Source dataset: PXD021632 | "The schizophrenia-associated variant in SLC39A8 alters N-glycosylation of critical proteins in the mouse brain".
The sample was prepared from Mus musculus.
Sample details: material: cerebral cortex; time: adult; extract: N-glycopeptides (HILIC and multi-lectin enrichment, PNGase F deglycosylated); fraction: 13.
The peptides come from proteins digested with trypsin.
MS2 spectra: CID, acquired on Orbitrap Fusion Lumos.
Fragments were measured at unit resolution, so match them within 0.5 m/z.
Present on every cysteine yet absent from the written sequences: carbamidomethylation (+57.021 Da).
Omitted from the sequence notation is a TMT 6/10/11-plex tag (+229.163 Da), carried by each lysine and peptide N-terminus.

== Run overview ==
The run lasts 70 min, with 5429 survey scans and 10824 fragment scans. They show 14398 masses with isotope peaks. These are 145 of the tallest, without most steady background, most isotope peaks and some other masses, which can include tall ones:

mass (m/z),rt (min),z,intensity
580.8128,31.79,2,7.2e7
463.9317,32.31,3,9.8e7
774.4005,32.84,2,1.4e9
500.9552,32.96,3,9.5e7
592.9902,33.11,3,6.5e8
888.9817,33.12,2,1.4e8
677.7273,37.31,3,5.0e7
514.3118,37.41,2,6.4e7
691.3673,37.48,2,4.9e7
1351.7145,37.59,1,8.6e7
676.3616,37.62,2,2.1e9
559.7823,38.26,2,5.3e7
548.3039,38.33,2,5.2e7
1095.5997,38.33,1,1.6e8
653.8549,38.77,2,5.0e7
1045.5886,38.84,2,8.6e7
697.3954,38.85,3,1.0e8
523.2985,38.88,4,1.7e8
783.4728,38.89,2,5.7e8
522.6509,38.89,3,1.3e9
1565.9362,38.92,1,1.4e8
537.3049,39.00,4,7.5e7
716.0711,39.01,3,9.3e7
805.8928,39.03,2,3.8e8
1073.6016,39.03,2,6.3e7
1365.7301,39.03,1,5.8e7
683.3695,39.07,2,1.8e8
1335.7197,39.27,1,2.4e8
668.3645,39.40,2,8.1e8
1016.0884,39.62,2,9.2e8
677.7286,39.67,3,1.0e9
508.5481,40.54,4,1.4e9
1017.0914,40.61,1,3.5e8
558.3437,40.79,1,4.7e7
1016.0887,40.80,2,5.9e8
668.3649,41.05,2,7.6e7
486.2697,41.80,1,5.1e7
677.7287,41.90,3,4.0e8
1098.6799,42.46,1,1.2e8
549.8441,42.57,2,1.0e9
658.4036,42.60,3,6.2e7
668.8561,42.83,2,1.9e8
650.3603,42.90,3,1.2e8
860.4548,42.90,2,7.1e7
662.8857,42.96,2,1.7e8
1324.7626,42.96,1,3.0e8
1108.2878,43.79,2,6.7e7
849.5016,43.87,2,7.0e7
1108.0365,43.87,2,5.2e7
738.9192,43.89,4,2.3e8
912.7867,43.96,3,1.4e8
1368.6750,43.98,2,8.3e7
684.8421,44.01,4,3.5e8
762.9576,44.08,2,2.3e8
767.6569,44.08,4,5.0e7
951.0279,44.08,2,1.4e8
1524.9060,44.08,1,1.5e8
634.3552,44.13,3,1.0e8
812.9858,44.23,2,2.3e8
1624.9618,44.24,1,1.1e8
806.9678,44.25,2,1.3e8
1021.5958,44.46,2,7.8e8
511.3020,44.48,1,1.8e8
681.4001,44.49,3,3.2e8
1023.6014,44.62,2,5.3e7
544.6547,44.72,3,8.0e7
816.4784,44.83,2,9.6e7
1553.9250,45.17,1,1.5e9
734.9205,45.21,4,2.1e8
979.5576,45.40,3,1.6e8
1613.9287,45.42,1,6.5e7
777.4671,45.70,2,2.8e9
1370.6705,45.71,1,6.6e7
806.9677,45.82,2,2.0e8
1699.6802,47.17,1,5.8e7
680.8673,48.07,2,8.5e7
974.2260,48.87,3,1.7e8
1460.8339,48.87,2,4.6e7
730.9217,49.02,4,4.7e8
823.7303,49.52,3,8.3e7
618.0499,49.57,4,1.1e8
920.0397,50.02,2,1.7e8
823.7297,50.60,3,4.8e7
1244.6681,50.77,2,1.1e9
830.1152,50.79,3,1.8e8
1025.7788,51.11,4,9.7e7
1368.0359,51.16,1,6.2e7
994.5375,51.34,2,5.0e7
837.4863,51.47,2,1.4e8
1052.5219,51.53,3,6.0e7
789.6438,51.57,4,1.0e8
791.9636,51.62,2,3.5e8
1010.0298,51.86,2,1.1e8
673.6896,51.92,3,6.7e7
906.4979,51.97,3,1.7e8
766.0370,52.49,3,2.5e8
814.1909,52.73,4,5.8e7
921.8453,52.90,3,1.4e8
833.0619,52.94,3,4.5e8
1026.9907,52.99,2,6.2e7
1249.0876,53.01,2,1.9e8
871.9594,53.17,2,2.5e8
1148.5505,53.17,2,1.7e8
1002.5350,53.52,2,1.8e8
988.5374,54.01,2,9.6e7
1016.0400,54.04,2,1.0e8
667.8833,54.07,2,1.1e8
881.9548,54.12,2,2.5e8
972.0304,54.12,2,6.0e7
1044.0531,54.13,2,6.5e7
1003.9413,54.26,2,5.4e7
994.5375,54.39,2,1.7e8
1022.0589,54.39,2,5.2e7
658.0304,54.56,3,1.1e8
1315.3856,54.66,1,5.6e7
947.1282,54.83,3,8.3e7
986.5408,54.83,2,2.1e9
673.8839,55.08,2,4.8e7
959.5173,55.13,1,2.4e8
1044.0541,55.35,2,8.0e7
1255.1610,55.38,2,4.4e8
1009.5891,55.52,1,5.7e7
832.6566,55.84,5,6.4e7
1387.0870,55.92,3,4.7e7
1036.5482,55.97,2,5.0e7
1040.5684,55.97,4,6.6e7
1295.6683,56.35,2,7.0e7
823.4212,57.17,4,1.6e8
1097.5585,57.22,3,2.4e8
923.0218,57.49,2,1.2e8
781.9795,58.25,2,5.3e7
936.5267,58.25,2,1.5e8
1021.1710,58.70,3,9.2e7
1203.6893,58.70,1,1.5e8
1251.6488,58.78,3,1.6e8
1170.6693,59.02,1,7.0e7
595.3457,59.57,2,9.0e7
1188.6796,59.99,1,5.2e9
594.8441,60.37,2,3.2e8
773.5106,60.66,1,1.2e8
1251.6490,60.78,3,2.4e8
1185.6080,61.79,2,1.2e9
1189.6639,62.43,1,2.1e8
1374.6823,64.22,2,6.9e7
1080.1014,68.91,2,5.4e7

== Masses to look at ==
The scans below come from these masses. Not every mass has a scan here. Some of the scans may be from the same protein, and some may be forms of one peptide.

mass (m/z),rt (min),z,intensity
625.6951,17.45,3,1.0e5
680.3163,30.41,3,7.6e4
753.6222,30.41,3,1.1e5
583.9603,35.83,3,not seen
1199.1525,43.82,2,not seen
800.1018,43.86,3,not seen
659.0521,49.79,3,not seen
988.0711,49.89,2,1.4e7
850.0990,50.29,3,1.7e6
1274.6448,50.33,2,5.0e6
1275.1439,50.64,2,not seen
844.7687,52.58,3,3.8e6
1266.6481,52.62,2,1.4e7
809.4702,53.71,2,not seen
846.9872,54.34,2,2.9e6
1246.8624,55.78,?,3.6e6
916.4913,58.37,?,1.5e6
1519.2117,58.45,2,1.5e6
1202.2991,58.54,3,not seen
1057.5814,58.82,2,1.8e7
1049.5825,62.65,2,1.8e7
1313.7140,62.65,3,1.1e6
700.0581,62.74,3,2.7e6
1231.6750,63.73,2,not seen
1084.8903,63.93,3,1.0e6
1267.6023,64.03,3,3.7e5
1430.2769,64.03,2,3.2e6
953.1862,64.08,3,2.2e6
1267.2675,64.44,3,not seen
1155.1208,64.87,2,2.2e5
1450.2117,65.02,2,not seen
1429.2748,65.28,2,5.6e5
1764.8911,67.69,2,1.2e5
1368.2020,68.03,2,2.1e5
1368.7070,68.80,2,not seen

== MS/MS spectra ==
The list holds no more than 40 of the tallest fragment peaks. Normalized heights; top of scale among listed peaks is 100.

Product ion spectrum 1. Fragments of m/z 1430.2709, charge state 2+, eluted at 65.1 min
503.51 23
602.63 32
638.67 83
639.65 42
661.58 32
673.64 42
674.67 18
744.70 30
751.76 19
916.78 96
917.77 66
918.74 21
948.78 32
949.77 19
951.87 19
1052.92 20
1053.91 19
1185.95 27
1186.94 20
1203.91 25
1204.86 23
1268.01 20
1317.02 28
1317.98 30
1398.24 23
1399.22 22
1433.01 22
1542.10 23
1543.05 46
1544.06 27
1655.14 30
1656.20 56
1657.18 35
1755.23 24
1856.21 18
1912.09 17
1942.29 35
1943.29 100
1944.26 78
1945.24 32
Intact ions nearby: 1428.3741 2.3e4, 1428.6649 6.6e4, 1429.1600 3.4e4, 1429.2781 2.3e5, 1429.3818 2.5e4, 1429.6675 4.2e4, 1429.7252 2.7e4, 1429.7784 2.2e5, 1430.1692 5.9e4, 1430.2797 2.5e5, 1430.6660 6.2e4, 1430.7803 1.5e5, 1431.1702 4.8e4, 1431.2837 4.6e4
Sequence: SVSVAAGDSTVLN[Deamidated]CTLTSLLPVGPIR selected as M+2 (probable)
Source protein: Tyrosine-protein phosphatase non-receptor type substrate 1 (Sirpa, P97797)
Identified fragments: 503.51 [b3], 602.63 [b4], 638.67 [y6], 639.65 [y6 iso1], 673.64 [b5], 674.67 [b5 iso1], 744.70 [b6], 751.76 [y7], 916.78 [b8], 917.77 [b8 iso1], 951.87 [y9], 1052.92 [y10], 1185.95 [b11-H2O], 1186.94 [b11-H2O iso1], 1203.91 [b11], 1204.86 [b11 iso1], 1317.02 [b12], 1542.10 [y14], 1655.14 [y15], 1942.29 [y18]

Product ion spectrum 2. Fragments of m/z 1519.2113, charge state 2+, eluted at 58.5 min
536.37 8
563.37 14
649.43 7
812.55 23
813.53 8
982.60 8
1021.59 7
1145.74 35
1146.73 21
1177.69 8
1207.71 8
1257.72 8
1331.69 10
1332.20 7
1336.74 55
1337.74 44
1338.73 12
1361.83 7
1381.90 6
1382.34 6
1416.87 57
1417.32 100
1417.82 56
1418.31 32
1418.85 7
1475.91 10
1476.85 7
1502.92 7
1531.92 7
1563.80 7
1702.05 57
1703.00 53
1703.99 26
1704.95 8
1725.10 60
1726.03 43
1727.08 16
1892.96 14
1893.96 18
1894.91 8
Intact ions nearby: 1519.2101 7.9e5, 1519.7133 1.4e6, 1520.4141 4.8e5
Sequence: FWPSNCWEPENTDYAVYLCK (confident)
Source protein: Regulator of G-protein signaling 7 (Rgs7, O54829)
Identified fragments: 536.37 [y2], 563.37 [b2], 649.43 [y3], 812.55 [y4], 813.53 [y4 iso1], 982.60 [y6], 1021.59 [b6], 1145.74 [y7], 1146.73 [y7 iso1], 1207.71 [b7], 1336.74 [b8], 1337.74 [b8 iso1], 1361.83 [y9], 1416.87 [b9-NH3], 1475.91 [y10], 1476.85 [y10 iso1], 1702.05 [y12], 1703.00 [y12 iso1], 1892.96 [b13], 1893.96 [b13 iso1]

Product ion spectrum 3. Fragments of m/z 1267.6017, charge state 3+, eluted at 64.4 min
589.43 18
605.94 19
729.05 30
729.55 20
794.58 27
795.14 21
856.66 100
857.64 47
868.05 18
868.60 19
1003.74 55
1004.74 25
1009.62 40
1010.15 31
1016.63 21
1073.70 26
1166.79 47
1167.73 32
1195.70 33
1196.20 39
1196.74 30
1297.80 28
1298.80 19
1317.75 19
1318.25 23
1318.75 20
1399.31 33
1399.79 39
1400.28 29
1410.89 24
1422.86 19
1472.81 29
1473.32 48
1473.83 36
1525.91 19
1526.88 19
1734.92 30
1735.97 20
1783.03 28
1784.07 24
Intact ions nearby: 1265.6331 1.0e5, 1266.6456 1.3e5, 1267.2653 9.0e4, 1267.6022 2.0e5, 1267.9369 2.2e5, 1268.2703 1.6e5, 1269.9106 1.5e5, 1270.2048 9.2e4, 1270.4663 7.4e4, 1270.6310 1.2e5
Sequence: DEDAENLGHFVMFPAN[Deamidated]GSIDLMYFPYYGK selected as M+1 (likely)
Source protein: Sodium/potassium-transporting ATPase subunit beta-2 (Atp1b2, P14231), if the peptide is right
Identified fragments: 589.43 [b3], 605.94 [b9++], 729.05 [b11++], 794.58 [b12++], 856.66 [y5], 857.64 [y5 iso1], 868.05 [b13++], 1003.74 [y6], 1004.74 [y6 iso1], 1009.62 [b16++], 1016.63 [b7], 1073.70 [b8], 1166.79 [y7], 1167.73 [y7 iso1], 1195.70 [b20++], 1297.80 [y8], 1298.80 [y8 iso1], 1317.75 [b22++], 1399.31 [b23++], 1410.89 [y9], 1472.81 [b24++], 1525.91 [y10], 1526.88 [y10 iso1], 1734.92 [b13], 1735.97 [b13 iso1], 1783.03 [y13], 1784.07 [y13 iso1]

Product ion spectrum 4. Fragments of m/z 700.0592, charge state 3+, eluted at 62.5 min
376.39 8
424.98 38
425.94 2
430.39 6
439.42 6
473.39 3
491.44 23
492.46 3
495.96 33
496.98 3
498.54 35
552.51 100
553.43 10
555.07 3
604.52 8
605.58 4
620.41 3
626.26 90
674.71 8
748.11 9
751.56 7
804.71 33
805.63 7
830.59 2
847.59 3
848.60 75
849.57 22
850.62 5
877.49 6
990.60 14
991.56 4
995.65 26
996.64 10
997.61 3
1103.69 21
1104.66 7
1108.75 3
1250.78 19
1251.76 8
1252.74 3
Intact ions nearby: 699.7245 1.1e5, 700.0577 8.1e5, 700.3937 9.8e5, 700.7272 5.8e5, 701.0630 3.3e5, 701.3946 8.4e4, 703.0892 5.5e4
Sequence: MTQESALIFPFLN[Deamidated]K (confident)
Source protein: Cell adhesion molecule 3 (Cadm3, Q99N28)
Identified fragments: 376.39 [y1], 424.98 [y5++], 473.39 [y2-H2O], 491.44 [y2], 492.46 [y2 iso1], 495.96 [b7++], 498.54 [y6++], 552.51 [b8++], 555.07 [y7++], 604.52 [y3], 605.58 [y3 iso1], 626.26 [b9++], 674.71 [b10++], 748.11 [b11++], 751.56 [y4], 804.71 [b12++], 830.59 [y5-H2O], 848.60 [y5], 877.49 [b6], 990.60 [b7], 991.56 [b7 iso1], 995.65 [y6], 996.64 [y6 iso1], 1103.69 [b8], 1104.66 [b8 iso1], 1108.75 [y7], 1250.78 [b9], 1251.76 [b9 iso1]

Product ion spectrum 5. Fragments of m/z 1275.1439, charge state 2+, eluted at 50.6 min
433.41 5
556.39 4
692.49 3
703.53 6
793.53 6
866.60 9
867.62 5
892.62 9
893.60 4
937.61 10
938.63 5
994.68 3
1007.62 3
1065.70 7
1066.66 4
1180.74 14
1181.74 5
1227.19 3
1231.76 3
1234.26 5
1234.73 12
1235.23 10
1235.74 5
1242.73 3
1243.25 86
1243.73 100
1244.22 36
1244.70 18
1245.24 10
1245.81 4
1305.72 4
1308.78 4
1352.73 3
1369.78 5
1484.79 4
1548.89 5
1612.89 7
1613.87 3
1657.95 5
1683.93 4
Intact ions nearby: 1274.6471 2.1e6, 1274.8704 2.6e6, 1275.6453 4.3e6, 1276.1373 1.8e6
Sequence: VINFYAGAN[Deamidated]QSM[Oxidation]N[Deamidated]VTCVGK (confident)
Source protein: Sodium/potassium-transporting ATPase subunit beta-2 (Atp1b2, P14231)
Identified fragments: 433.41 [y2], 556.39 [b3], 692.49 [y4], 703.53 [b4], 793.53 [y5], 866.60 [b5], 867.62 [b5 iso1], 892.62 [y6], 893.60 [y6 iso1], 937.61 [b6], 938.63 [b6 iso1], 994.68 [b7], 1007.62 [y7], 1065.70 [b8], 1066.66 [b8 iso1], 1180.74 [b9], 1181.74 [b9 iso1], 1308.78 [b10], 1352.73 [y10-NH3], 1369.78 [y10], 1484.79 [y11], 1612.89 [y13], 1613.87 [y13 iso1], 1657.95 [b13], 1683.93 [y14]

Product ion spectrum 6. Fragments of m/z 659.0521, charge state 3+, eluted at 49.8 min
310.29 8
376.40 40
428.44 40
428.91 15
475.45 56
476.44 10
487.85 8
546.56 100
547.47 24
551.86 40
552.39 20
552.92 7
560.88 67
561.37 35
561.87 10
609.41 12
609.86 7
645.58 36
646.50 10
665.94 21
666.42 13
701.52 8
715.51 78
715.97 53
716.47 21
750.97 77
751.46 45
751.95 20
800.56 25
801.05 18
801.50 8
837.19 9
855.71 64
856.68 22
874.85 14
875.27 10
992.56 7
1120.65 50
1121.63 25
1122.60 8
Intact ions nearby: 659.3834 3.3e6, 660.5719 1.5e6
Sequence: FHVN[Deamidated]YTQPLVAVK (likely); alternatively FHVNYTQ[Deamidated]PLVAVK (unlikely)
Too few site-determining ions to place the modification firmly.
Source protein: Sodium/potassium-transporting ATPase subunit beta-2 (Atp1b2, P14231)
Identified fragments under the best match: 376.40 [y1], 428.44 [y6++], 475.45 [y2], 476.44 [y2 iso1], 487.85 [b6-H2O++], 546.56 [y3], 547.47 [y3 iso1], 551.86 [b7-H2O++], 560.88 [b7++], 609.41 [b8++], 645.58 [y4], 646.50 [y4 iso1], 665.94 [b9++], 715.51 [b10++], 750.97 [b11++], 855.71 [y6], 856.68 [y6 iso1], 992.56 [b6], 1120.65 [b7], 1121.63 [b7 iso1]

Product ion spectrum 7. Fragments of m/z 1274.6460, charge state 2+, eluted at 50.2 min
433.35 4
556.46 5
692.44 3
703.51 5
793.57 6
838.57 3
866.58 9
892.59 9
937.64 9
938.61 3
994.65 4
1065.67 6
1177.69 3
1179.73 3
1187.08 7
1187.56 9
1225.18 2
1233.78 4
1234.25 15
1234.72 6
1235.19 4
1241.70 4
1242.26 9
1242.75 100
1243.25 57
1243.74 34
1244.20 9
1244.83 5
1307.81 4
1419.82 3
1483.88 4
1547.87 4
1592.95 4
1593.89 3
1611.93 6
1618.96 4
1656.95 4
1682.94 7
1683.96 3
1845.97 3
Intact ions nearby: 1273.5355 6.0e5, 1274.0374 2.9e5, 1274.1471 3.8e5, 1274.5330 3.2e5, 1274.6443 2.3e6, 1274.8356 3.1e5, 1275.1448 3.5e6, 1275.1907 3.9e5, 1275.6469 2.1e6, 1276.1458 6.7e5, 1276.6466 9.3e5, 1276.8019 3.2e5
Against scan 5, this peptide measures about 1.00 Da lighter. Recurring here: that scan's b5, b6, b7, b8, y2, y4, y5 and y6.
Sequence: VINFYAGANQSM[Oxidation]N[Deamidated]VTCVGK (confident)
Source protein: Sodium/potassium-transporting ATPase subunit beta-2 (Atp1b2, P14231)
Identified fragments: 433.35 [y2], 556.46 [b3], 692.44 [y4], 703.51 [b4], 793.57 [y5], 838.57 [a5], 866.58 [b5], 892.59 [y6], 937.64 [b6], 938.61 [b6 iso1], 994.65 [b7], 1065.67 [b8], 1179.73 [b9], 1241.70 [y9], 1307.81 [b10], 1483.88 [y11], 1611.93 [y13], 1656.95 [b13], 1682.94 [y14], 1683.96 [y14 iso1], 1845.97 [y15]

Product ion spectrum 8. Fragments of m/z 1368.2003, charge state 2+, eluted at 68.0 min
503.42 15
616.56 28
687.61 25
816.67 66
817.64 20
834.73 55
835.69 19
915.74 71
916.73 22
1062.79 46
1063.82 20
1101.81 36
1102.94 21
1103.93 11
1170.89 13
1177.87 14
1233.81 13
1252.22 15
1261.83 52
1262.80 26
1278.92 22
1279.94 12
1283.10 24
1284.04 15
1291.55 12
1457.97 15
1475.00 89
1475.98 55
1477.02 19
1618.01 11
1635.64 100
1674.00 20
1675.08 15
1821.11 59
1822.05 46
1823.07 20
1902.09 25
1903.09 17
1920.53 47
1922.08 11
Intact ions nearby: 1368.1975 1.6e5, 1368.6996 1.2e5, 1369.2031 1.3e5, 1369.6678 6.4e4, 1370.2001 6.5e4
Sequence: CLIAEVWCPVTDLDSIQFALR (confident)
Source protein: V-type proton ATPase 116 kDa subunit a 1 (Atp6v0a1, Q9Z1G4)
Identified fragments: 503.42 [b2], 616.56 [b3], 687.61 [b4], 816.67 [b5], 834.73 [y7], 835.69 [y7 iso1], 915.74 [b6], 916.73 [b6 iso1], 1062.79 [y9], 1063.82 [y9 iso1], 1101.81 [b7], 1102.94 [b7 iso1], 1177.87 [y10], 1233.81 [a8], 1261.83 [b8], 1262.80 [b8 iso1], 1278.92 [y11], 1279.94 [y11 iso1], 1457.97 [b10], 1475.00 [y13], 1475.98 [y13 iso1], 1618.01 [y14-NH3], 1674.00 [b12], 1675.08 [b12 iso1], 1821.11 [y15], 1822.05 [y15 iso1], 1902.09 [b14]

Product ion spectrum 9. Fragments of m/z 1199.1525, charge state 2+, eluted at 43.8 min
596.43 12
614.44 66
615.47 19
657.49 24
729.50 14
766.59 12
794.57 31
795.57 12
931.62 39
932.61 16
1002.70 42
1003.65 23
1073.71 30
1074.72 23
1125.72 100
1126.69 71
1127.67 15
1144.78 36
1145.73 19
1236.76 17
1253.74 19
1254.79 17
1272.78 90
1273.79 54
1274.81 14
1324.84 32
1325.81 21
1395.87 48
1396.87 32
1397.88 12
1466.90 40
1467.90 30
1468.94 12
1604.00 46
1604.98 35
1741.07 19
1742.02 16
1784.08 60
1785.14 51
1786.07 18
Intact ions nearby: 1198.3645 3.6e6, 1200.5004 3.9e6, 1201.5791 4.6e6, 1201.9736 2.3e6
Sequence: VLSQHHAAAQPWIN[Deamidated]QTIPR (confident)
Source protein: Major facilitator superfamily domain-containing protein 4A (Mfsd4a, Q6PDC8)
Identified fragments: 596.43 [y5-H2O], 614.44 [y5], 615.47 [y5 iso1], 657.49 [b4], 729.50 [y6], 766.59 [a5], 794.57 [b5], 795.57 [b5 iso1], 931.62 [b6], 932.61 [b6 iso1], 1002.70 [b7], 1003.65 [b7 iso1], 1073.71 [b8], 1074.72 [b8 iso1], 1125.72 [y9], 1126.69 [y9 iso1], 1144.78 [b9], 1145.73 [b9 iso1], 1236.76 [y10-NH3], 1253.74 [y10], 1272.78 [b10], 1273.79 [b10 iso1], 1324.84 [y11], 1325.81 [y11 iso1], 1395.87 [y12], 1396.87 [y12 iso1], 1466.90 [y13], 1467.90 [y13 iso1], 1604.00 [y14], 1604.98 [y14 iso1], 1741.07 [y15], 1742.02 [y15 iso1], 1784.08 [b14], 1785.14 [b14 iso1]

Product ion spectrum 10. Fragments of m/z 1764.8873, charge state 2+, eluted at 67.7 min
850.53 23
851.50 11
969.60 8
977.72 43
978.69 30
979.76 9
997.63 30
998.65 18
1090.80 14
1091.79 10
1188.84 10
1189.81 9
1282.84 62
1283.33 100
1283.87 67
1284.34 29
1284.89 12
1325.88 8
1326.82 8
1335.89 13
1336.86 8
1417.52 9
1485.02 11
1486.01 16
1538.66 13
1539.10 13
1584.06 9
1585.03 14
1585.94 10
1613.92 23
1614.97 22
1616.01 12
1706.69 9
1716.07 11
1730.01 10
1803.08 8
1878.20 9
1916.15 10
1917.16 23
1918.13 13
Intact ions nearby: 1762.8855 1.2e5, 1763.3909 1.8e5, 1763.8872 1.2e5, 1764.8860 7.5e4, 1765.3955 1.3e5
Sequence: NIYTEFPQLYN[Deamidated]NSMVCSFLPEVIYK (likely); alternatively N[Deamidated]IYTEFPQLYNNSMVCSFLPEVIYK (unlikely)
Source protein: Glycerophosphodiester phosphodiesterase 1 (Gde1, Q9JL56), if the peptide is right
Identified fragments under the best match: 850.53 [b5], 851.50 [b5 iso1], 969.60 [a6], 977.72 [y6], 978.69 [y6 iso1], 997.63 [b6], 998.65 [b6 iso1], 1090.80 [y7], 1091.79 [y7 iso1], 1335.89 [b9], 1336.86 [b9 iso1], 1485.02 [y10], 1584.06 [y11], 1613.92 [b11], 1614.97 [b11 iso1], 1916.15 [y14]

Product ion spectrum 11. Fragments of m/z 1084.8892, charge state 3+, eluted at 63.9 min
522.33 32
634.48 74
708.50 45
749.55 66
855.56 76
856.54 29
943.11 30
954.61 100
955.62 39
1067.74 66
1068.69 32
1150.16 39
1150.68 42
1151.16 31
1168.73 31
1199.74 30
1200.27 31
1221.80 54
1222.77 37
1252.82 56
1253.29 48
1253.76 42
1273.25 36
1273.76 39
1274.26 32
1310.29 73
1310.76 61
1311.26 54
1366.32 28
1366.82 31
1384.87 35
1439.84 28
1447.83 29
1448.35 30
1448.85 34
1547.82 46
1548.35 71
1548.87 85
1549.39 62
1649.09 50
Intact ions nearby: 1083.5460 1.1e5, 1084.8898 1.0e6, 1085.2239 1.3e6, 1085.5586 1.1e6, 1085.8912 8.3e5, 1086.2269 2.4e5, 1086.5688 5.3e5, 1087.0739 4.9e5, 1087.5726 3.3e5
Sequence: EYWFVLTAENLSWYKDDEEK (confident)
Source protein: Dynamin-1 (Dnm1, P39053)
Identified fragments: 522.33 [b2], 634.48 [y3], 708.50 [b3], 749.55 [y4], 855.56 [b4], 856.54 [b4 iso1], 943.11 [y11++], 954.61 [b5], 955.62 [b5 iso1], 1067.74 [b6], 1068.69 [b6 iso1], 1150.16 [y15++], 1168.73 [b7], 1199.74 [y16++], 1221.80 [y6], 1222.77 [y6 iso1], 1252.82 [b16++], 1273.25 [y17++], 1310.29 [b17++], 1384.87 [y7], 1447.83 [y19++]

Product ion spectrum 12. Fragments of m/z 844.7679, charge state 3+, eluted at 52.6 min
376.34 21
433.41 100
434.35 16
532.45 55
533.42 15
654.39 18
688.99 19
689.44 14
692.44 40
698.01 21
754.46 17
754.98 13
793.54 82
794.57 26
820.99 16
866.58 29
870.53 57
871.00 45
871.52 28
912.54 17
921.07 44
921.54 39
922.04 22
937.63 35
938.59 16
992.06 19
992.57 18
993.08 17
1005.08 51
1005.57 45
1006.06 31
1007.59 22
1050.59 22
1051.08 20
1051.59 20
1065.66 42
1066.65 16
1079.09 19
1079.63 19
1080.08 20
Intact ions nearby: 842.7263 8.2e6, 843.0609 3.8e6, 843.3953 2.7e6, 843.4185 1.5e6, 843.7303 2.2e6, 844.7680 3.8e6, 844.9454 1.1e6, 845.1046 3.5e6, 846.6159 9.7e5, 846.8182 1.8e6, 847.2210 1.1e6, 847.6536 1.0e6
Against scan 7, this peptide measures about 16.00 Da lighter. The peaks in common include that scan's b5, b6, b8, y2, y4 and y5.
Sequence: VINFYAGANQSMN[Deamidated]VTCVGK (probable)
Source protein: Sodium/potassium-transporting ATPase subunit beta-2 (Atp1b2, P14231)
Identified fragments: 376.34 [y1], 433.41 [y2], 434.35 [y2 iso1], 532.45 [y3], 533.42 [y3 iso1], 654.39 [b10++], 688.99 [b11-H2O++], 692.44 [y4], 698.01 [b11++], 754.46 [b12-H2O++], 793.54 [y5], 794.57 [y5 iso1], 820.99 [b13++], 866.58 [b5], 870.53 [b14++], 921.07 [b15++], 937.63 [b6], 938.59 [b6 iso1], 992.06 [b16-H2O++], 1007.59 [y7], 1050.59 [b17++], 1065.66 [b8], 1066.65 [b8 iso1], 1079.09 [b18++]

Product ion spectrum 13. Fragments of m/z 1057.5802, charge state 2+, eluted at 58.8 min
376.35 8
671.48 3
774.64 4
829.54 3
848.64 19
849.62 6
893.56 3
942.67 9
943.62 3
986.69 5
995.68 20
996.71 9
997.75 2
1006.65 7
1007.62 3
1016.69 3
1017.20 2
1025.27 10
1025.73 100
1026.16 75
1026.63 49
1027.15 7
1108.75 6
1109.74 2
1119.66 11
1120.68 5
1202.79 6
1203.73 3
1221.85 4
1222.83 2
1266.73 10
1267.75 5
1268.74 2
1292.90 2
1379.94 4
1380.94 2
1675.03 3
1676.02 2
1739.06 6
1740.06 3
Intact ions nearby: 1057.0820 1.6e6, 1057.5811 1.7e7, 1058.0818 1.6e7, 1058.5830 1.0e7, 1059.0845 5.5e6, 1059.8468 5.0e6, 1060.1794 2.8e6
Against scan 4, the neutral mass is about 15.99 Da heavier. Recurring here: scan 4's y1, y5, y6 and y7. Moved by the same mass: scan 4's b6 to 893.56, b7 to 1006.65, b8 to 1119.66, b9 to 1266.73.
Sequence: M[Oxidation]TQESALIFPFLN[Deamidated]K (probable)
Source protein: Cell adhesion molecule 3 (Cadm3, Q99N28)
Identified fragments: 376.35 [y1], 848.64 [y5], 849.62 [y5 iso1], 893.56 [b6], 995.68 [y6], 996.71 [y6 iso1], 1006.65 [b7], 1007.62 [b7 iso1], 1108.75 [y7], 1109.74 [y7 iso1], 1119.66 [b8], 1120.68 [b8 iso1], 1221.85 [y8], 1222.83 [y8 iso1], 1266.73 [b9], 1267.75 [b9 iso1], 1292.90 [y9], 1379.94 [y10], 1380.94 [y10 iso1], 1739.06 [b13], 1740.06 [b13 iso1]

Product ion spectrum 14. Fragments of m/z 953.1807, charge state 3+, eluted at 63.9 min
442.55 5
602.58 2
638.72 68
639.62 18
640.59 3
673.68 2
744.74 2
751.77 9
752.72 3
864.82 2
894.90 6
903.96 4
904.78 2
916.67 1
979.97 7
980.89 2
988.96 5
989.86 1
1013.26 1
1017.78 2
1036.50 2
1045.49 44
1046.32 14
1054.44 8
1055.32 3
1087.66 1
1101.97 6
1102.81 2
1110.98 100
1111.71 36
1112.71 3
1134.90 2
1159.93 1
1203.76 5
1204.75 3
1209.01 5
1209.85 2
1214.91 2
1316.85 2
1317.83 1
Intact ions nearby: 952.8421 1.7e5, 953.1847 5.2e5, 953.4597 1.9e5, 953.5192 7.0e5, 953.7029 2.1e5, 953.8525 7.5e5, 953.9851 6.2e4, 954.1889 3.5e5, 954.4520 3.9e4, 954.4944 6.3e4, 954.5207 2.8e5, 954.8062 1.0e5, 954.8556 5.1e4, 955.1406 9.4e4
Sequence: SVSVAAGDSTVLN[Deamidated]CTLTSLLPVGPIR (likely)
Source protein: Tyrosine-protein phosphatase non-receptor type substrate 1 (Sirpa, P97797), if the peptide is right
Identified fragments: 442.55 [y4], 602.58 [b4], 638.72 [y6], 639.62 [y6 iso1], 751.77 [y7], 752.72 [y7 iso1], 894.90 [b16-H2O++], 903.96 [b16++], 988.96 [b18-H2O++], 1045.49 [b19-H2O++], 1054.44 [b19++], 1101.97 [b20-H2O++], 1110.98 [b20++], 1203.76 [b11], 1204.75 [b11 iso1], 1209.01 [b22++], 1316.85 [b12], 1317.83 [b12 iso1]

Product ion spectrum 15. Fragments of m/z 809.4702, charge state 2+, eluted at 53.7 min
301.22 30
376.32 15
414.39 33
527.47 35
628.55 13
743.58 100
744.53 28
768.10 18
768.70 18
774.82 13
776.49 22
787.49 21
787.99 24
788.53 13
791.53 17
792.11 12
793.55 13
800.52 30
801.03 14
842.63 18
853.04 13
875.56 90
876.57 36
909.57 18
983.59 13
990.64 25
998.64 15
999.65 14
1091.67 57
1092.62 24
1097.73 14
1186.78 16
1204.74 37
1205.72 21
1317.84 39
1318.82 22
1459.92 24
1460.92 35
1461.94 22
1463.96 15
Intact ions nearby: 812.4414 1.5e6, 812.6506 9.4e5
Sequence: ALLTN[Deamidated]VSSVALGSR (confident)
Source protein: Multiple epidermal growth factor-like domains protein 8 (Megf8, P60882)
Identified fragments: 301.22 [b1], 414.39 [b2], 527.47 [b3], 628.55 [b4], 743.58 [b5], 744.53 [b5 iso1], 776.49 [y8], 800.52 [parent-H2O++], 842.63 [b6], 875.56 [y9], 876.57 [y9 iso1], 990.64 [y10], 998.64 [b8-H2O], 1091.67 [y11], 1092.62 [y11 iso1], 1097.73 [b9-H2O], 1186.78 [b10], 1204.74 [y12], 1205.72 [y12 iso1], 1317.84 [y13], 1318.82 [y13 iso1]

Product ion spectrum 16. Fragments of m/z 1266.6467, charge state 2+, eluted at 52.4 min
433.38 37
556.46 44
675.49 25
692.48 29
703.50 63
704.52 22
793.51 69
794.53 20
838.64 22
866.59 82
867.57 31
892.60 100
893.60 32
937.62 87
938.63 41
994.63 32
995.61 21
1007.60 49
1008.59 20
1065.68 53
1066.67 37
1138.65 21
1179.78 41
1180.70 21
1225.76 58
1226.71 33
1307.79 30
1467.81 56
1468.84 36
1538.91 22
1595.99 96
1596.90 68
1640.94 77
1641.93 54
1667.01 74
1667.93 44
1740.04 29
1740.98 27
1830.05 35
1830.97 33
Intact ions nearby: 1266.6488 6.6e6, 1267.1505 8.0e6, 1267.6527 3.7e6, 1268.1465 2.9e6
Same neutral mass as scan 12, at another charge and at about the same time. Shared peaks include scan 12's b5, b6, b8, y2, y4, y5 and y7.
Sequence: VINFYAGANQSMN[Deamidated]VTCVGK (confident)
Source protein: Sodium/potassium-transporting ATPase subunit beta-2 (Atp1b2, P14231)
Identified fragments: 433.38 [y2], 556.46 [b3], 675.49 [a4 or y4-NH3], 692.48 [y4], 703.50 [b4], 704.52 [b4 iso1], 793.51 [y5], 794.53 [y5 iso1], 838.64 [a5], 866.59 [b5], 867.57 [b5 iso1], 892.60 [y6], 893.60 [y6 iso1], 937.62 [b6], 938.63 [b6 iso1], 994.63 [b7], 995.61 [b7 iso1], 1007.60 [y7], 1008.59 [y7 iso1], 1065.68 [b8], 1066.67 [b8 iso1], 1138.65 [y8], 1179.78 [b9], 1180.70 [b9 iso1], 1225.76 [y9], 1226.71 [y9 iso1], 1307.79 [b10], 1467.81 [y11], 1468.84 [y11 iso1], 1538.91 [y12], 1595.99 [y13], 1596.90 [y13 iso1], 1640.94 [b13], 1641.93 [b13 iso1], 1667.01 [y14], 1667.93 [y14 iso1], 1740.04 [b14], 1740.98 [b14 iso1], 1830.05 [y15], 1830.97 [y15 iso1]

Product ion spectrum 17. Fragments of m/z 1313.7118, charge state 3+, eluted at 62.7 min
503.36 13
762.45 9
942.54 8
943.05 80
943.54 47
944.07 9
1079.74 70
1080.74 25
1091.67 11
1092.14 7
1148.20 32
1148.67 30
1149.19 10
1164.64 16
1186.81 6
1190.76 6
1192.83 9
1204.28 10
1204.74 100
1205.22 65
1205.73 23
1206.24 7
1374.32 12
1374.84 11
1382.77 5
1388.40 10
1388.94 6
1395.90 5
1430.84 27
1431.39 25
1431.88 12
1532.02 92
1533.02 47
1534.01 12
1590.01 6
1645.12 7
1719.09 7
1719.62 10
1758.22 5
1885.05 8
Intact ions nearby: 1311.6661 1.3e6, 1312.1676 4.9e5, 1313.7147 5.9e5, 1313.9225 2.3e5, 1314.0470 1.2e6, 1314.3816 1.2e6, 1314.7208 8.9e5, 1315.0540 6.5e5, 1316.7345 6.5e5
Sequence: TGDGSN[Deamidated]VTSN[Deamidated]FTKDPSILIPELIPGVSYTVK (probable)
Source protein: Receptor-type tyrosine-protein phosphatase eta (Ptprj, Q64455)
Identified fragments: 503.36 [b3], 762.45 [b6], 943.05 [b14++], 1079.74 [y8], 1080.74 [y8 iso1], 1091.67 [b17++], 1148.20 [b18++], 1164.64 [b10], 1192.83 [y9], 1204.74 [b19++], 1374.32 [b22++], 1388.40 [y21++], 1430.84 [b23++], 1532.02 [y12], 1533.02 [y12 iso1], 1645.12 [y13], 1719.09 [y28++], 1758.22 [y14], 1885.05 [b14]

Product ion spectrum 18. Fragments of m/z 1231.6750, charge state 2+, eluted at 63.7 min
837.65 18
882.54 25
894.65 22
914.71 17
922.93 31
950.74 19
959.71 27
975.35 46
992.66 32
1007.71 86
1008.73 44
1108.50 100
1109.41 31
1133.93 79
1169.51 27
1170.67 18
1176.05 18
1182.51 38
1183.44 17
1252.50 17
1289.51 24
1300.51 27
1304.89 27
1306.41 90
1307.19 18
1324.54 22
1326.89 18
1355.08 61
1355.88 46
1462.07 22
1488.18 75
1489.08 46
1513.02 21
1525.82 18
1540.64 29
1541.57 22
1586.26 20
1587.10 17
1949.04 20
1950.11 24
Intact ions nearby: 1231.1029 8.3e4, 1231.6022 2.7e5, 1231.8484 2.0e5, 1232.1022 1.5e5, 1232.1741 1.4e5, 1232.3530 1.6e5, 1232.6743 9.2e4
Sequence: AAEQAHLWAELVFLYDK (possible); alternatively AYTSETYLMKHM[Oxidation]RK (unlikely)
Different peptides fit this precursor.
Source protein: Clathrin heavy chain 1 (Cltc, Q68FD5), if the peptide is right
Identified fragments under the best match: 837.65 [b6], 914.71 [y5], 950.74 [b7], 1326.89 [y9], 1513.02 [y10]

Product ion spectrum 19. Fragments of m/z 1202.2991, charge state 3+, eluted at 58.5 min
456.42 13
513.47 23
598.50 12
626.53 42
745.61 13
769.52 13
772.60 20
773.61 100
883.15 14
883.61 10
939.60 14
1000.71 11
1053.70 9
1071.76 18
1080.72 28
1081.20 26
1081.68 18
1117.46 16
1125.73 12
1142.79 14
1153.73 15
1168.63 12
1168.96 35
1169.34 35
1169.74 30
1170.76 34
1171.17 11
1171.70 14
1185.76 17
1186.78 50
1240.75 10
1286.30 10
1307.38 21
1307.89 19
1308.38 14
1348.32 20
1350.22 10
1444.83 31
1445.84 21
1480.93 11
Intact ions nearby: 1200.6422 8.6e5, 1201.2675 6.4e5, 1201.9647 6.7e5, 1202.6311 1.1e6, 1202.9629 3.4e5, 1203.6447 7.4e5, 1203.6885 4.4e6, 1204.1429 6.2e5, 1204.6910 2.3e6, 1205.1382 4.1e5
Sequence: FQEHLQLQNLGINPANIGFSTLTMESDK selected as M+1 (likely)
Source protein: Clathrin heavy chain 1 (Cltc, Q68FD5), if the peptide is right
Identified fragments: 769.52 [b11++], 883.15 [b13++], 939.60 [y6], 1053.70 [y18-H2O++], 1071.76 [b17-H2O++], 1080.72 [b17++], 1125.73 [b7], 1153.73 [y8], 1240.75 [y9], 1444.83 [y11], 1445.84 [y11 iso1], 1480.93 [b10]

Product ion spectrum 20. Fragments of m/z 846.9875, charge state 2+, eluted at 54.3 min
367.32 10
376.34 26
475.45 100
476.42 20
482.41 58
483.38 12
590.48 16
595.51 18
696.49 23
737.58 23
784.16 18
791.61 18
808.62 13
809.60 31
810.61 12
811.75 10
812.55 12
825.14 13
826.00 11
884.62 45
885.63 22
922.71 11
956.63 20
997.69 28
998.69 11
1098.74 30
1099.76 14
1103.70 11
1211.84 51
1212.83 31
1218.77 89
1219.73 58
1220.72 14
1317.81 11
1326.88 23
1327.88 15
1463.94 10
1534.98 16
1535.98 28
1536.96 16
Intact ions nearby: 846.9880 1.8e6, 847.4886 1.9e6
Sequence: HN[Deamidated]LTIFFDVK (confident)
Source protein: Glycerophosphodiester phosphodiesterase 1 (Gde1, Q9JL56)
Identified fragments: 367.32 [b1], 376.34 [y1], 475.45 [y2], 476.42 [y2 iso1], 482.41 [b2], 483.38 [b2 iso1], 590.48 [y3], 595.51 [b3], 696.49 [b4], 737.58 [y4], 791.61 [b5-H2O], 809.60 [b5], 810.61 [b5 iso1], 884.62 [y5], 885.63 [y5 iso1], 956.63 [b6], 997.69 [y6], 998.69 [y6 iso1], 1098.74 [y7], 1099.76 [y7 iso1], 1103.70 [b7], 1211.84 [y8], 1212.83 [y8 iso1], 1218.77 [b8], 1219.73 [b8 iso1], 1317.81 [b9], 1326.88 [y9], 1327.88 [y9 iso1]

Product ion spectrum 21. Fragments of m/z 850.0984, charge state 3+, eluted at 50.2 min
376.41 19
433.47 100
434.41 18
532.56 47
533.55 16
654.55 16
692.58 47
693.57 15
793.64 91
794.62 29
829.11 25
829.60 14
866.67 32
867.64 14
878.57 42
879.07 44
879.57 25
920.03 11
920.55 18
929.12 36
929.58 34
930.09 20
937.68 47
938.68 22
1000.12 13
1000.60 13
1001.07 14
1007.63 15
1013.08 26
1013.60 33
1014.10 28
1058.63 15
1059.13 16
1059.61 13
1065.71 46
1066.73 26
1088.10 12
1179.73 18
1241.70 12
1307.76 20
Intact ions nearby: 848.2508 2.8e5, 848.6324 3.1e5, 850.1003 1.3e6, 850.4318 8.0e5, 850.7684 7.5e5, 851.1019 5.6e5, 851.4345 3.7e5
Same neutral mass as scan 7, at another charge and at about the same time. The peaks in common include scan 7's b6, b8, b9, b10, y2, y4, y5 and y9.
Sequence: VINFYAGANQSM[Oxidation]N[Deamidated]VTCVGK (probable)
Source protein: Sodium/potassium-transporting ATPase subunit beta-2 (Atp1b2, P14231)
Identified fragments: 376.41 [y1], 433.47 [y2], 434.41 [y2 iso1], 532.56 [y3], 533.55 [y3 iso1], 654.55 [b10++], 692.58 [y4], 693.57 [y4 iso1], 793.64 [y5], 794.62 [y5 iso1], 829.11 [b13++], 866.67 [b5], 867.64 [b5 iso1], 878.57 [b14++], 920.03 [b15-H2O++], 929.12 [b15++], 937.68 [b6], 938.68 [b6 iso1], 1000.12 [b16-H2O++], 1007.63 [y7], 1058.63 [b17++], 1065.71 [b8], 1066.73 [b8 iso1], 1179.73 [b9], 1241.70 [y9], 1307.76 [b10]

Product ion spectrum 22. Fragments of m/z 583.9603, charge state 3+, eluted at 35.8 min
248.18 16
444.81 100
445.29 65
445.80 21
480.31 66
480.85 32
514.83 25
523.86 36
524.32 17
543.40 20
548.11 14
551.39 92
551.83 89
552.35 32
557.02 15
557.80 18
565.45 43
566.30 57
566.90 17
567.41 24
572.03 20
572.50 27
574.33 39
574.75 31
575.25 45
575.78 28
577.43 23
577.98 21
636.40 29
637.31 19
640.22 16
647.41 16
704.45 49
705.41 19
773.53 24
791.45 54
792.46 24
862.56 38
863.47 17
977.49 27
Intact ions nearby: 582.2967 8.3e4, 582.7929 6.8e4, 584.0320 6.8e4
Sequence: TFASHN[Deamidated]ASGGSSAGLR (probable)
Source protein: Uncharacterized protein C11orf87 homolog (Q32M26)
Identified fragments: 444.81 [b6++], 514.83 [b8-H2O++], 523.86 [b8++], 543.40 [b9-H2O++], 557.80 [y12++], 572.03 [b10-H2O++], 577.98 [parent-H2O+++], 636.40 [b4], 647.41 [y7], 704.45 [y8], 705.41 [y8 iso1], 773.53 [b5], 791.45 [y9], 792.46 [y9 iso1], 862.56 [y10], 863.47 [y10 iso1], 977.49 [y11]

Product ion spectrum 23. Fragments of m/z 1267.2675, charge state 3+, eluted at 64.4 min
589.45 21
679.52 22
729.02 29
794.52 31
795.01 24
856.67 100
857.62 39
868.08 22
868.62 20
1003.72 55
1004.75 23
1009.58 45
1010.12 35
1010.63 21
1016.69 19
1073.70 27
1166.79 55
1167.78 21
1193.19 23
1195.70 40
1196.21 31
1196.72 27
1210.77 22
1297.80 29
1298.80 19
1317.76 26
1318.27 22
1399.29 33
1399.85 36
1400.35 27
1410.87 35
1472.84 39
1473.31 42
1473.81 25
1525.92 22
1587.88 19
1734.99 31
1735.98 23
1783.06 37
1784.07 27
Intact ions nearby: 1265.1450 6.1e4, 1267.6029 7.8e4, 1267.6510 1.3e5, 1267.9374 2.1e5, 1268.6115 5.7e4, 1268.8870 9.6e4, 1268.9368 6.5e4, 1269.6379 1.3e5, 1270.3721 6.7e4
Sequence: DEDAENLGHFVMFPAN[Deamidated]GSIDLMYFPYYGK (probable)
Source protein: Sodium/potassium-transporting ATPase subunit beta-2 (Atp1b2, P14231)
Identified fragments: 589.45 [b3], 679.52 [b10++], 729.02 [b11++], 794.52 [b12++], 856.67 [y5], 857.62 [y5 iso1], 868.08 [b13++], 1003.72 [y6], 1004.75 [y6 iso1], 1009.58 [b16++], 1016.69 [b7], 1073.70 [b8], 1166.79 [y7], 1167.78 [y7 iso1], 1195.70 [b20++], 1210.77 [b9], 1297.80 [y8], 1298.80 [y8 iso1], 1317.76 [b22++], 1399.29 [b23++], 1410.87 [y9], 1472.84 [b24++], 1525.92 [y10], 1587.88 [b12], 1734.99 [b13], 1735.98 [b13 iso1], 1783.06 [y13], 1784.07 [y13 iso1]

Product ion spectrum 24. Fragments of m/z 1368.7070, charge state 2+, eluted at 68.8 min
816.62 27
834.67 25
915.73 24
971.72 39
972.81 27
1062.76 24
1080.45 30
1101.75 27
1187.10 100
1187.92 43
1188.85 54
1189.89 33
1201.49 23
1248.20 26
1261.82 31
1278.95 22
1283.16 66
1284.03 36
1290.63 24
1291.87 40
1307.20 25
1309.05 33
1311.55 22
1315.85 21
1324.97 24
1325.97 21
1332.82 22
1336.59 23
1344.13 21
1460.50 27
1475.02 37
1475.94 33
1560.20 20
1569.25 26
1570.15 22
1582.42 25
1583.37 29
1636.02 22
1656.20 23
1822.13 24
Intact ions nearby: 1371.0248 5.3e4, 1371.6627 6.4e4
Sequence: CLIAEVWCPVTDLDSIQFALR selected as M+1 (probable)
Source protein: V-type proton ATPase 116 kDa subunit a 1 (Atp6v0a1, Q9Z1G4)
Identified fragments: 816.62 [b5], 834.67 [y7], 915.73 [b6], 1062.76 [y9], 1101.75 [b7], 1261.82 [b8], 1278.95 [y11], 1475.02 [y13], 1475.94 [y13 iso1]

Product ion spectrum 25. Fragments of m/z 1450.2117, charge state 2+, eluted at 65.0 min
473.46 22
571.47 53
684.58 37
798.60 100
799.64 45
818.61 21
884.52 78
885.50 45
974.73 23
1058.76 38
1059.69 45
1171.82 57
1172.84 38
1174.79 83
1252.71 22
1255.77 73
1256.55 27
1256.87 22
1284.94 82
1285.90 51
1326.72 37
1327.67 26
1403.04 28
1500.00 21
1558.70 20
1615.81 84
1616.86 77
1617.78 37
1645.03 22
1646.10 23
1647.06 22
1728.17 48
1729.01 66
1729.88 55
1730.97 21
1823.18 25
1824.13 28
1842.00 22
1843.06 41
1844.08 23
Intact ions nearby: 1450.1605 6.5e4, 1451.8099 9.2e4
Sequence: VIEINPYLLGTMAGGAADCSFWER (probable)
Source protein: Proteasome subunit beta type-5 (Psmb5, O55234)
Identified fragments: 571.47 [b3], 684.58 [b4], 798.60 [b5], 799.64 [b5 iso1], 884.52 [y6], 885.50 [y6 iso1], 1058.76 [b7], 1171.82 [b8], 1172.84 [b8 iso1], 1255.77 [y11], 1284.94 [b9], 1285.90 [b9 iso1], 1326.72 [y12], 1327.67 [y12 iso1], 1558.70 [y14], 1615.81 [y15], 1616.86 [y15 iso1], 1645.03 [b13], 1646.10 [b13 iso1], 1729.01 [y16], 1729.88 [y16 iso1], 1842.00 [y17]

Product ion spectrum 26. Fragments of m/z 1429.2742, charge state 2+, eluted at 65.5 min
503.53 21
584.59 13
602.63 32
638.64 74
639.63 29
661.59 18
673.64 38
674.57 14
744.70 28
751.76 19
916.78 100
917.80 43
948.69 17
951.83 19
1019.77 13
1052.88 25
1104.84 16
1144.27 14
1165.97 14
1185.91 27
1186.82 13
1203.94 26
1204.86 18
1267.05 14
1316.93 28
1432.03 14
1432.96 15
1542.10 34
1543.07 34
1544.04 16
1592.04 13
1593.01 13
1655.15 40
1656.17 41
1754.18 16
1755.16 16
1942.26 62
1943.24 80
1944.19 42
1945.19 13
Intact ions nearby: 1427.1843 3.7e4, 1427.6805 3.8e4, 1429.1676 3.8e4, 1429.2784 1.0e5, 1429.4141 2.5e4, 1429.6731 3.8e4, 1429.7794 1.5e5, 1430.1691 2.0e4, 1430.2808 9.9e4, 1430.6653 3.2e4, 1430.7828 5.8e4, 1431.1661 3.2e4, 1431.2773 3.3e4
Sequence: SVSVAAGDSTVLN[Deamidated]CTLTSLLPVGPIR (confident)
Source protein: Tyrosine-protein phosphatase non-receptor type substrate 1 (Sirpa, P97797)
Identified fragments: 503.53 [b3], 584.59 [b4-H2O], 602.63 [b4], 638.64 [y6], 639.63 [y6 iso1], 673.64 [b5], 674.57 [b5 iso1], 744.70 [b6], 751.76 [y7], 916.78 [b8], 917.80 [b8 iso1], 951.83 [y9], 1052.88 [y10], 1104.84 [b10], 1165.97 [y11], 1185.91 [b11-H2O], 1186.82 [b11-H2O iso1], 1203.94 [b11], 1204.86 [b11 iso1], 1267.05 [y12], 1316.93 [b12], 1432.03 [b13], 1432.96 [b13 iso1], 1542.10 [y14], 1543.07 [y14 iso1], 1592.04 [b14], 1593.01 [b14 iso1], 1655.15 [y15], 1656.17 [y15 iso1], 1754.18 [y16], 1755.16 [y16 iso1], 1942.26 [y18], 1943.24 [y18 iso1]

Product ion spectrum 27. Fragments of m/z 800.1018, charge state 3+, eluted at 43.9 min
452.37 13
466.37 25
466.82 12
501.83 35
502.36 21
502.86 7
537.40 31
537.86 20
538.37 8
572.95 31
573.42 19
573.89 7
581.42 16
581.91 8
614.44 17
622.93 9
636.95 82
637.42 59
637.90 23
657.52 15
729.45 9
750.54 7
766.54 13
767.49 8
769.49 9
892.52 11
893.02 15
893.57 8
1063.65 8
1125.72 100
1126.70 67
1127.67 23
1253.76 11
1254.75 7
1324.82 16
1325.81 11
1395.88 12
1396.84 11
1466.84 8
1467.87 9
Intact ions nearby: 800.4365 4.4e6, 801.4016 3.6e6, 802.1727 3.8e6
Sequence: VLSQHHAAAQPWIN[Deamidated]QTIPR selected as M+1 (probable)
Source protein: Major facilitator superfamily domain-containing protein 4A (Mfsd4a, Q6PDC8)
Identified fragments: 466.37 [b6++], 501.83 [b7++], 537.40 [b8++], 572.95 [b9++], 581.42 [y15+++], 614.44 [y5], 636.95 [b10++], 657.52 [b4], 729.45 [y6], 766.54 [a5], 769.49 [b12-H2O++], 892.52 [b14++], 1063.65 [b17++], 1125.72 [y9], 1126.70 [y9 iso1], 1253.76 [y10], 1324.82 [y11], 1325.81 [y11 iso1], 1395.88 [y12], 1396.84 [y12 iso1], 1466.84 [y13], 1467.87 [y13 iso1]

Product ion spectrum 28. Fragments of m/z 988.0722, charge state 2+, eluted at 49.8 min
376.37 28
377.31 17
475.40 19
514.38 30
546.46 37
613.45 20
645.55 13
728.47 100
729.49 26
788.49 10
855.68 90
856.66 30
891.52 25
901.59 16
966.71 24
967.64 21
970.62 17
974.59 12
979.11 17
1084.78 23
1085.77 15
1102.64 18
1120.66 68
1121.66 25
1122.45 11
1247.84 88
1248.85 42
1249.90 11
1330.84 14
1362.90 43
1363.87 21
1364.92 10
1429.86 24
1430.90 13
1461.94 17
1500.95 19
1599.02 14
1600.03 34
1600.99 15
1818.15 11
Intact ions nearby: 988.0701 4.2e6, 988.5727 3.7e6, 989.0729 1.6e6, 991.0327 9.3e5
Sequence: FHVN[Deamidated]YTQPLVAVK (confident)
Source protein: Sodium/potassium-transporting ATPase subunit beta-2 (Atp1b2, P14231)
Identified fragments: 376.37 [y1], 377.31 [b1], 475.40 [y2], 514.38 [b2], 546.46 [y3], 613.45 [b3], 645.55 [y4], 728.47 [b4], 729.49 [b4 iso1], 855.68 [y6], 856.66 [y6 iso1], 891.52 [b5], 966.71 [y7-NH3], 974.59 [b6-H2O], 979.11 [parent-H2O++], 1084.78 [y8], 1085.77 [y8 iso1], 1102.64 [b7-H2O], 1120.66 [b7], 1121.66 [b7 iso1], 1247.84 [y9], 1248.85 [y9 iso1], 1330.84 [b9], 1362.90 [y10], 1363.87 [y10 iso1], 1429.86 [b10], 1430.90 [b10 iso1], 1461.94 [y11], 1500.95 [b11], 1599.02 [y12], 1600.03 [b12], 1600.99 [b12 iso1]

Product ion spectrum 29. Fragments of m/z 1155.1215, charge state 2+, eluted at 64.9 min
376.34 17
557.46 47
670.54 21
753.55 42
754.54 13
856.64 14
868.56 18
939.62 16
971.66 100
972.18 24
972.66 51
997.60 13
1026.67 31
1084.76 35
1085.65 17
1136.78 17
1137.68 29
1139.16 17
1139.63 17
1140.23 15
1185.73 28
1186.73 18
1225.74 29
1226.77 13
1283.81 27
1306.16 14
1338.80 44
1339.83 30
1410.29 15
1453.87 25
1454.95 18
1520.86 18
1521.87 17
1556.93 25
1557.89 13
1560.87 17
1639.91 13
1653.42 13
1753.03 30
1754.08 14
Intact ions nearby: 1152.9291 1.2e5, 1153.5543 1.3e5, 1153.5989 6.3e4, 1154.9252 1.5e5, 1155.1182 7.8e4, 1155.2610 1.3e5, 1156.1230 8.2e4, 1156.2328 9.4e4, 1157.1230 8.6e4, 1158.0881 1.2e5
Sequence: VIDLWDLAQSAN[Deamidated]FTEK (confident)
Source protein: Alpha-2-macroglobulin receptor-associated protein (Lrpap1, P55302)
Identified fragments: 376.34 [y1], 557.46 [b3], 670.54 [b4], 753.55 [y4], 754.54 [y4 iso1], 856.64 [b5], 868.56 [y5], 939.62 [y6], 971.66 [b6], 1026.67 [y7], 1084.76 [b7], 1085.65 [b7 iso1], 1136.78 [y8-H2O], 1137.68 [y8-NH3 or b8-H2O], 1225.74 [y9], 1226.77 [y9 iso1], 1283.81 [b9], 1338.80 [y10], 1339.83 [y10 iso1], 1453.87 [y11], 1454.95 [y11 iso1], 1556.93 [b12], 1557.89 [b12 iso1], 1639.91 [y12], 1753.03 [y13], 1754.08 [y13 iso1]

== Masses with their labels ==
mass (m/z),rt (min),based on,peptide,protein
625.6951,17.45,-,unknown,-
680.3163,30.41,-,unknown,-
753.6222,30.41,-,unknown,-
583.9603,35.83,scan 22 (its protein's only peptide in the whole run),TFASHN[Deamidated]ASGGSSAGLR,Uncharacterized protein C11orf87 homolog (Q32M26) (rests on one peptide)
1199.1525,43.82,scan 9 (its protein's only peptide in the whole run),VLSQHHAAAQPWIN[Deamidated]QTIPR,Mfsd4a (rests on one peptide)
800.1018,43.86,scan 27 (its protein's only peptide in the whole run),VLSQHHAAAQPWIN[Deamidated]QTIPR selected as M+1,Mfsd4a (rests on one peptide)
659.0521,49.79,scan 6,FHVN[Deamidated]YTQPLVAVK (site uncertain),Atp1b2
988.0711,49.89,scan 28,FHVN[Deamidated]YTQPLVAVK,Atp1b2
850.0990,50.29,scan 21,VINFYAGANQSM[Oxidation]N[Deamidated]VTCVGK,Atp1b2
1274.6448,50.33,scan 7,VINFYAGANQSM[Oxidation]N[Deamidated]VTCVGK,Atp1b2
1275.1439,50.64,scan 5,VINFYAGAN[Deamidated]QSM[Oxidation]N[Deamidated]VTCVGK,Atp1b2
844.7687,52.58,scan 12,VINFYAGANQSMN[Deamidated]VTCVGK,Atp1b2
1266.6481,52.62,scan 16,VINFYAGANQSMN[Deamidated]VTCVGK,Atp1b2
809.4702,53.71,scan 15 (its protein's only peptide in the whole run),ALLTN[Deamidated]VSSVALGSR,Megf8 (rests on one peptide)
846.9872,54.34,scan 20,HN[Deamidated]LTIFFDVK,Gde1
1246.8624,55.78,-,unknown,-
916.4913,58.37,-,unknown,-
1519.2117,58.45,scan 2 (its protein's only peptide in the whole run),FWPSNCWEPENTDYAVYLCK,Rgs7 (rests on one peptide)
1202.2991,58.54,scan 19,FQEHLQLQNLGINPANIGFSTLTMESDK selected as M+1 (uncertain),"Cltc, if the peptide is right"
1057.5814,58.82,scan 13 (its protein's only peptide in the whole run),M[Oxidation]TQESALIFPFLN[Deamidated]K,Cadm3 (rests on one peptide)
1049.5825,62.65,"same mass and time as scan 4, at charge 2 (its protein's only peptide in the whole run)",MTQESALIFPFLN[Deamidated]K,Cadm3 (rests on one peptide)
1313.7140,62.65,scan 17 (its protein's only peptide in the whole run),TGDGSN[Deamidated]VTSN[Deamidated]FTKDPSILIPELIPGVSYTVK,Ptprj (rests on one peptide)
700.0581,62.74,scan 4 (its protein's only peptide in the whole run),MTQESALIFPFLN[Deamidated]K,Cadm3 (rests on one peptide)
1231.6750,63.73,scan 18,AAEQAHLWAELVFLYDK (uncertain),"Cltc, if the peptide is right"
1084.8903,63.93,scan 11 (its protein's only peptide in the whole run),EYWFVLTAENLSWYKDDEEK,Dnm1 (rests on one peptide)
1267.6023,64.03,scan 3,DEDAENLGHFVMFPAN[Deamidated]GSIDLMYFPYYGK selected as M+1 (uncertain),"Atp1b2, if the peptide is right"
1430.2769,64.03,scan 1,SVSVAAGDSTVLN[Deamidated]CTLTSLLPVGPIR selected as M+2,Sirpa
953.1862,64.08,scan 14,SVSVAAGDSTVLN[Deamidated]CTLTSLLPVGPIR (uncertain),"Sirpa, if the peptide is right"
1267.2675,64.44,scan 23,DEDAENLGHFVMFPAN[Deamidated]GSIDLMYFPYYGK,Atp1b2
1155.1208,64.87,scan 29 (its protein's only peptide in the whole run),VIDLWDLAQSAN[Deamidated]FTEK,Lrpap1 (rests on one peptide)
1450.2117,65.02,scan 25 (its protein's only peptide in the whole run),VIEINPYLLGTMAGGAADCSFWER,Psmb5 (rests on one peptide)
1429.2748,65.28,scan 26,SVSVAAGDSTVLN[Deamidated]CTLTSLLPVGPIR,Sirpa
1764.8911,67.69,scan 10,NIYTEFPQLYN[Deamidated]NSMVCSFLPEVIYK (uncertain),"Gde1, if the peptide is right"
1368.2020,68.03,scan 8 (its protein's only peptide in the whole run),CLIAEVWCPVTDLDSIQFALR,Atp6v0a1 (rests on one peptide)
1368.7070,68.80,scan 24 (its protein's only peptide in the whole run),CLIAEVWCPVTDLDSIQFALR selected as M+1,Atp6v0a1 (rests on one peptide)

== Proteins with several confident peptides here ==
- Scans 5, 6, 7, 12, 16, 21, 23 and 28: 3 peptides of Sodium/potassium-transporting ATPase subunit beta-2 (Atp1b2, P14231). These scans cover residues 185-203, 205-233 and 235-247 of its 290 residues. Scan 3 may belong here too.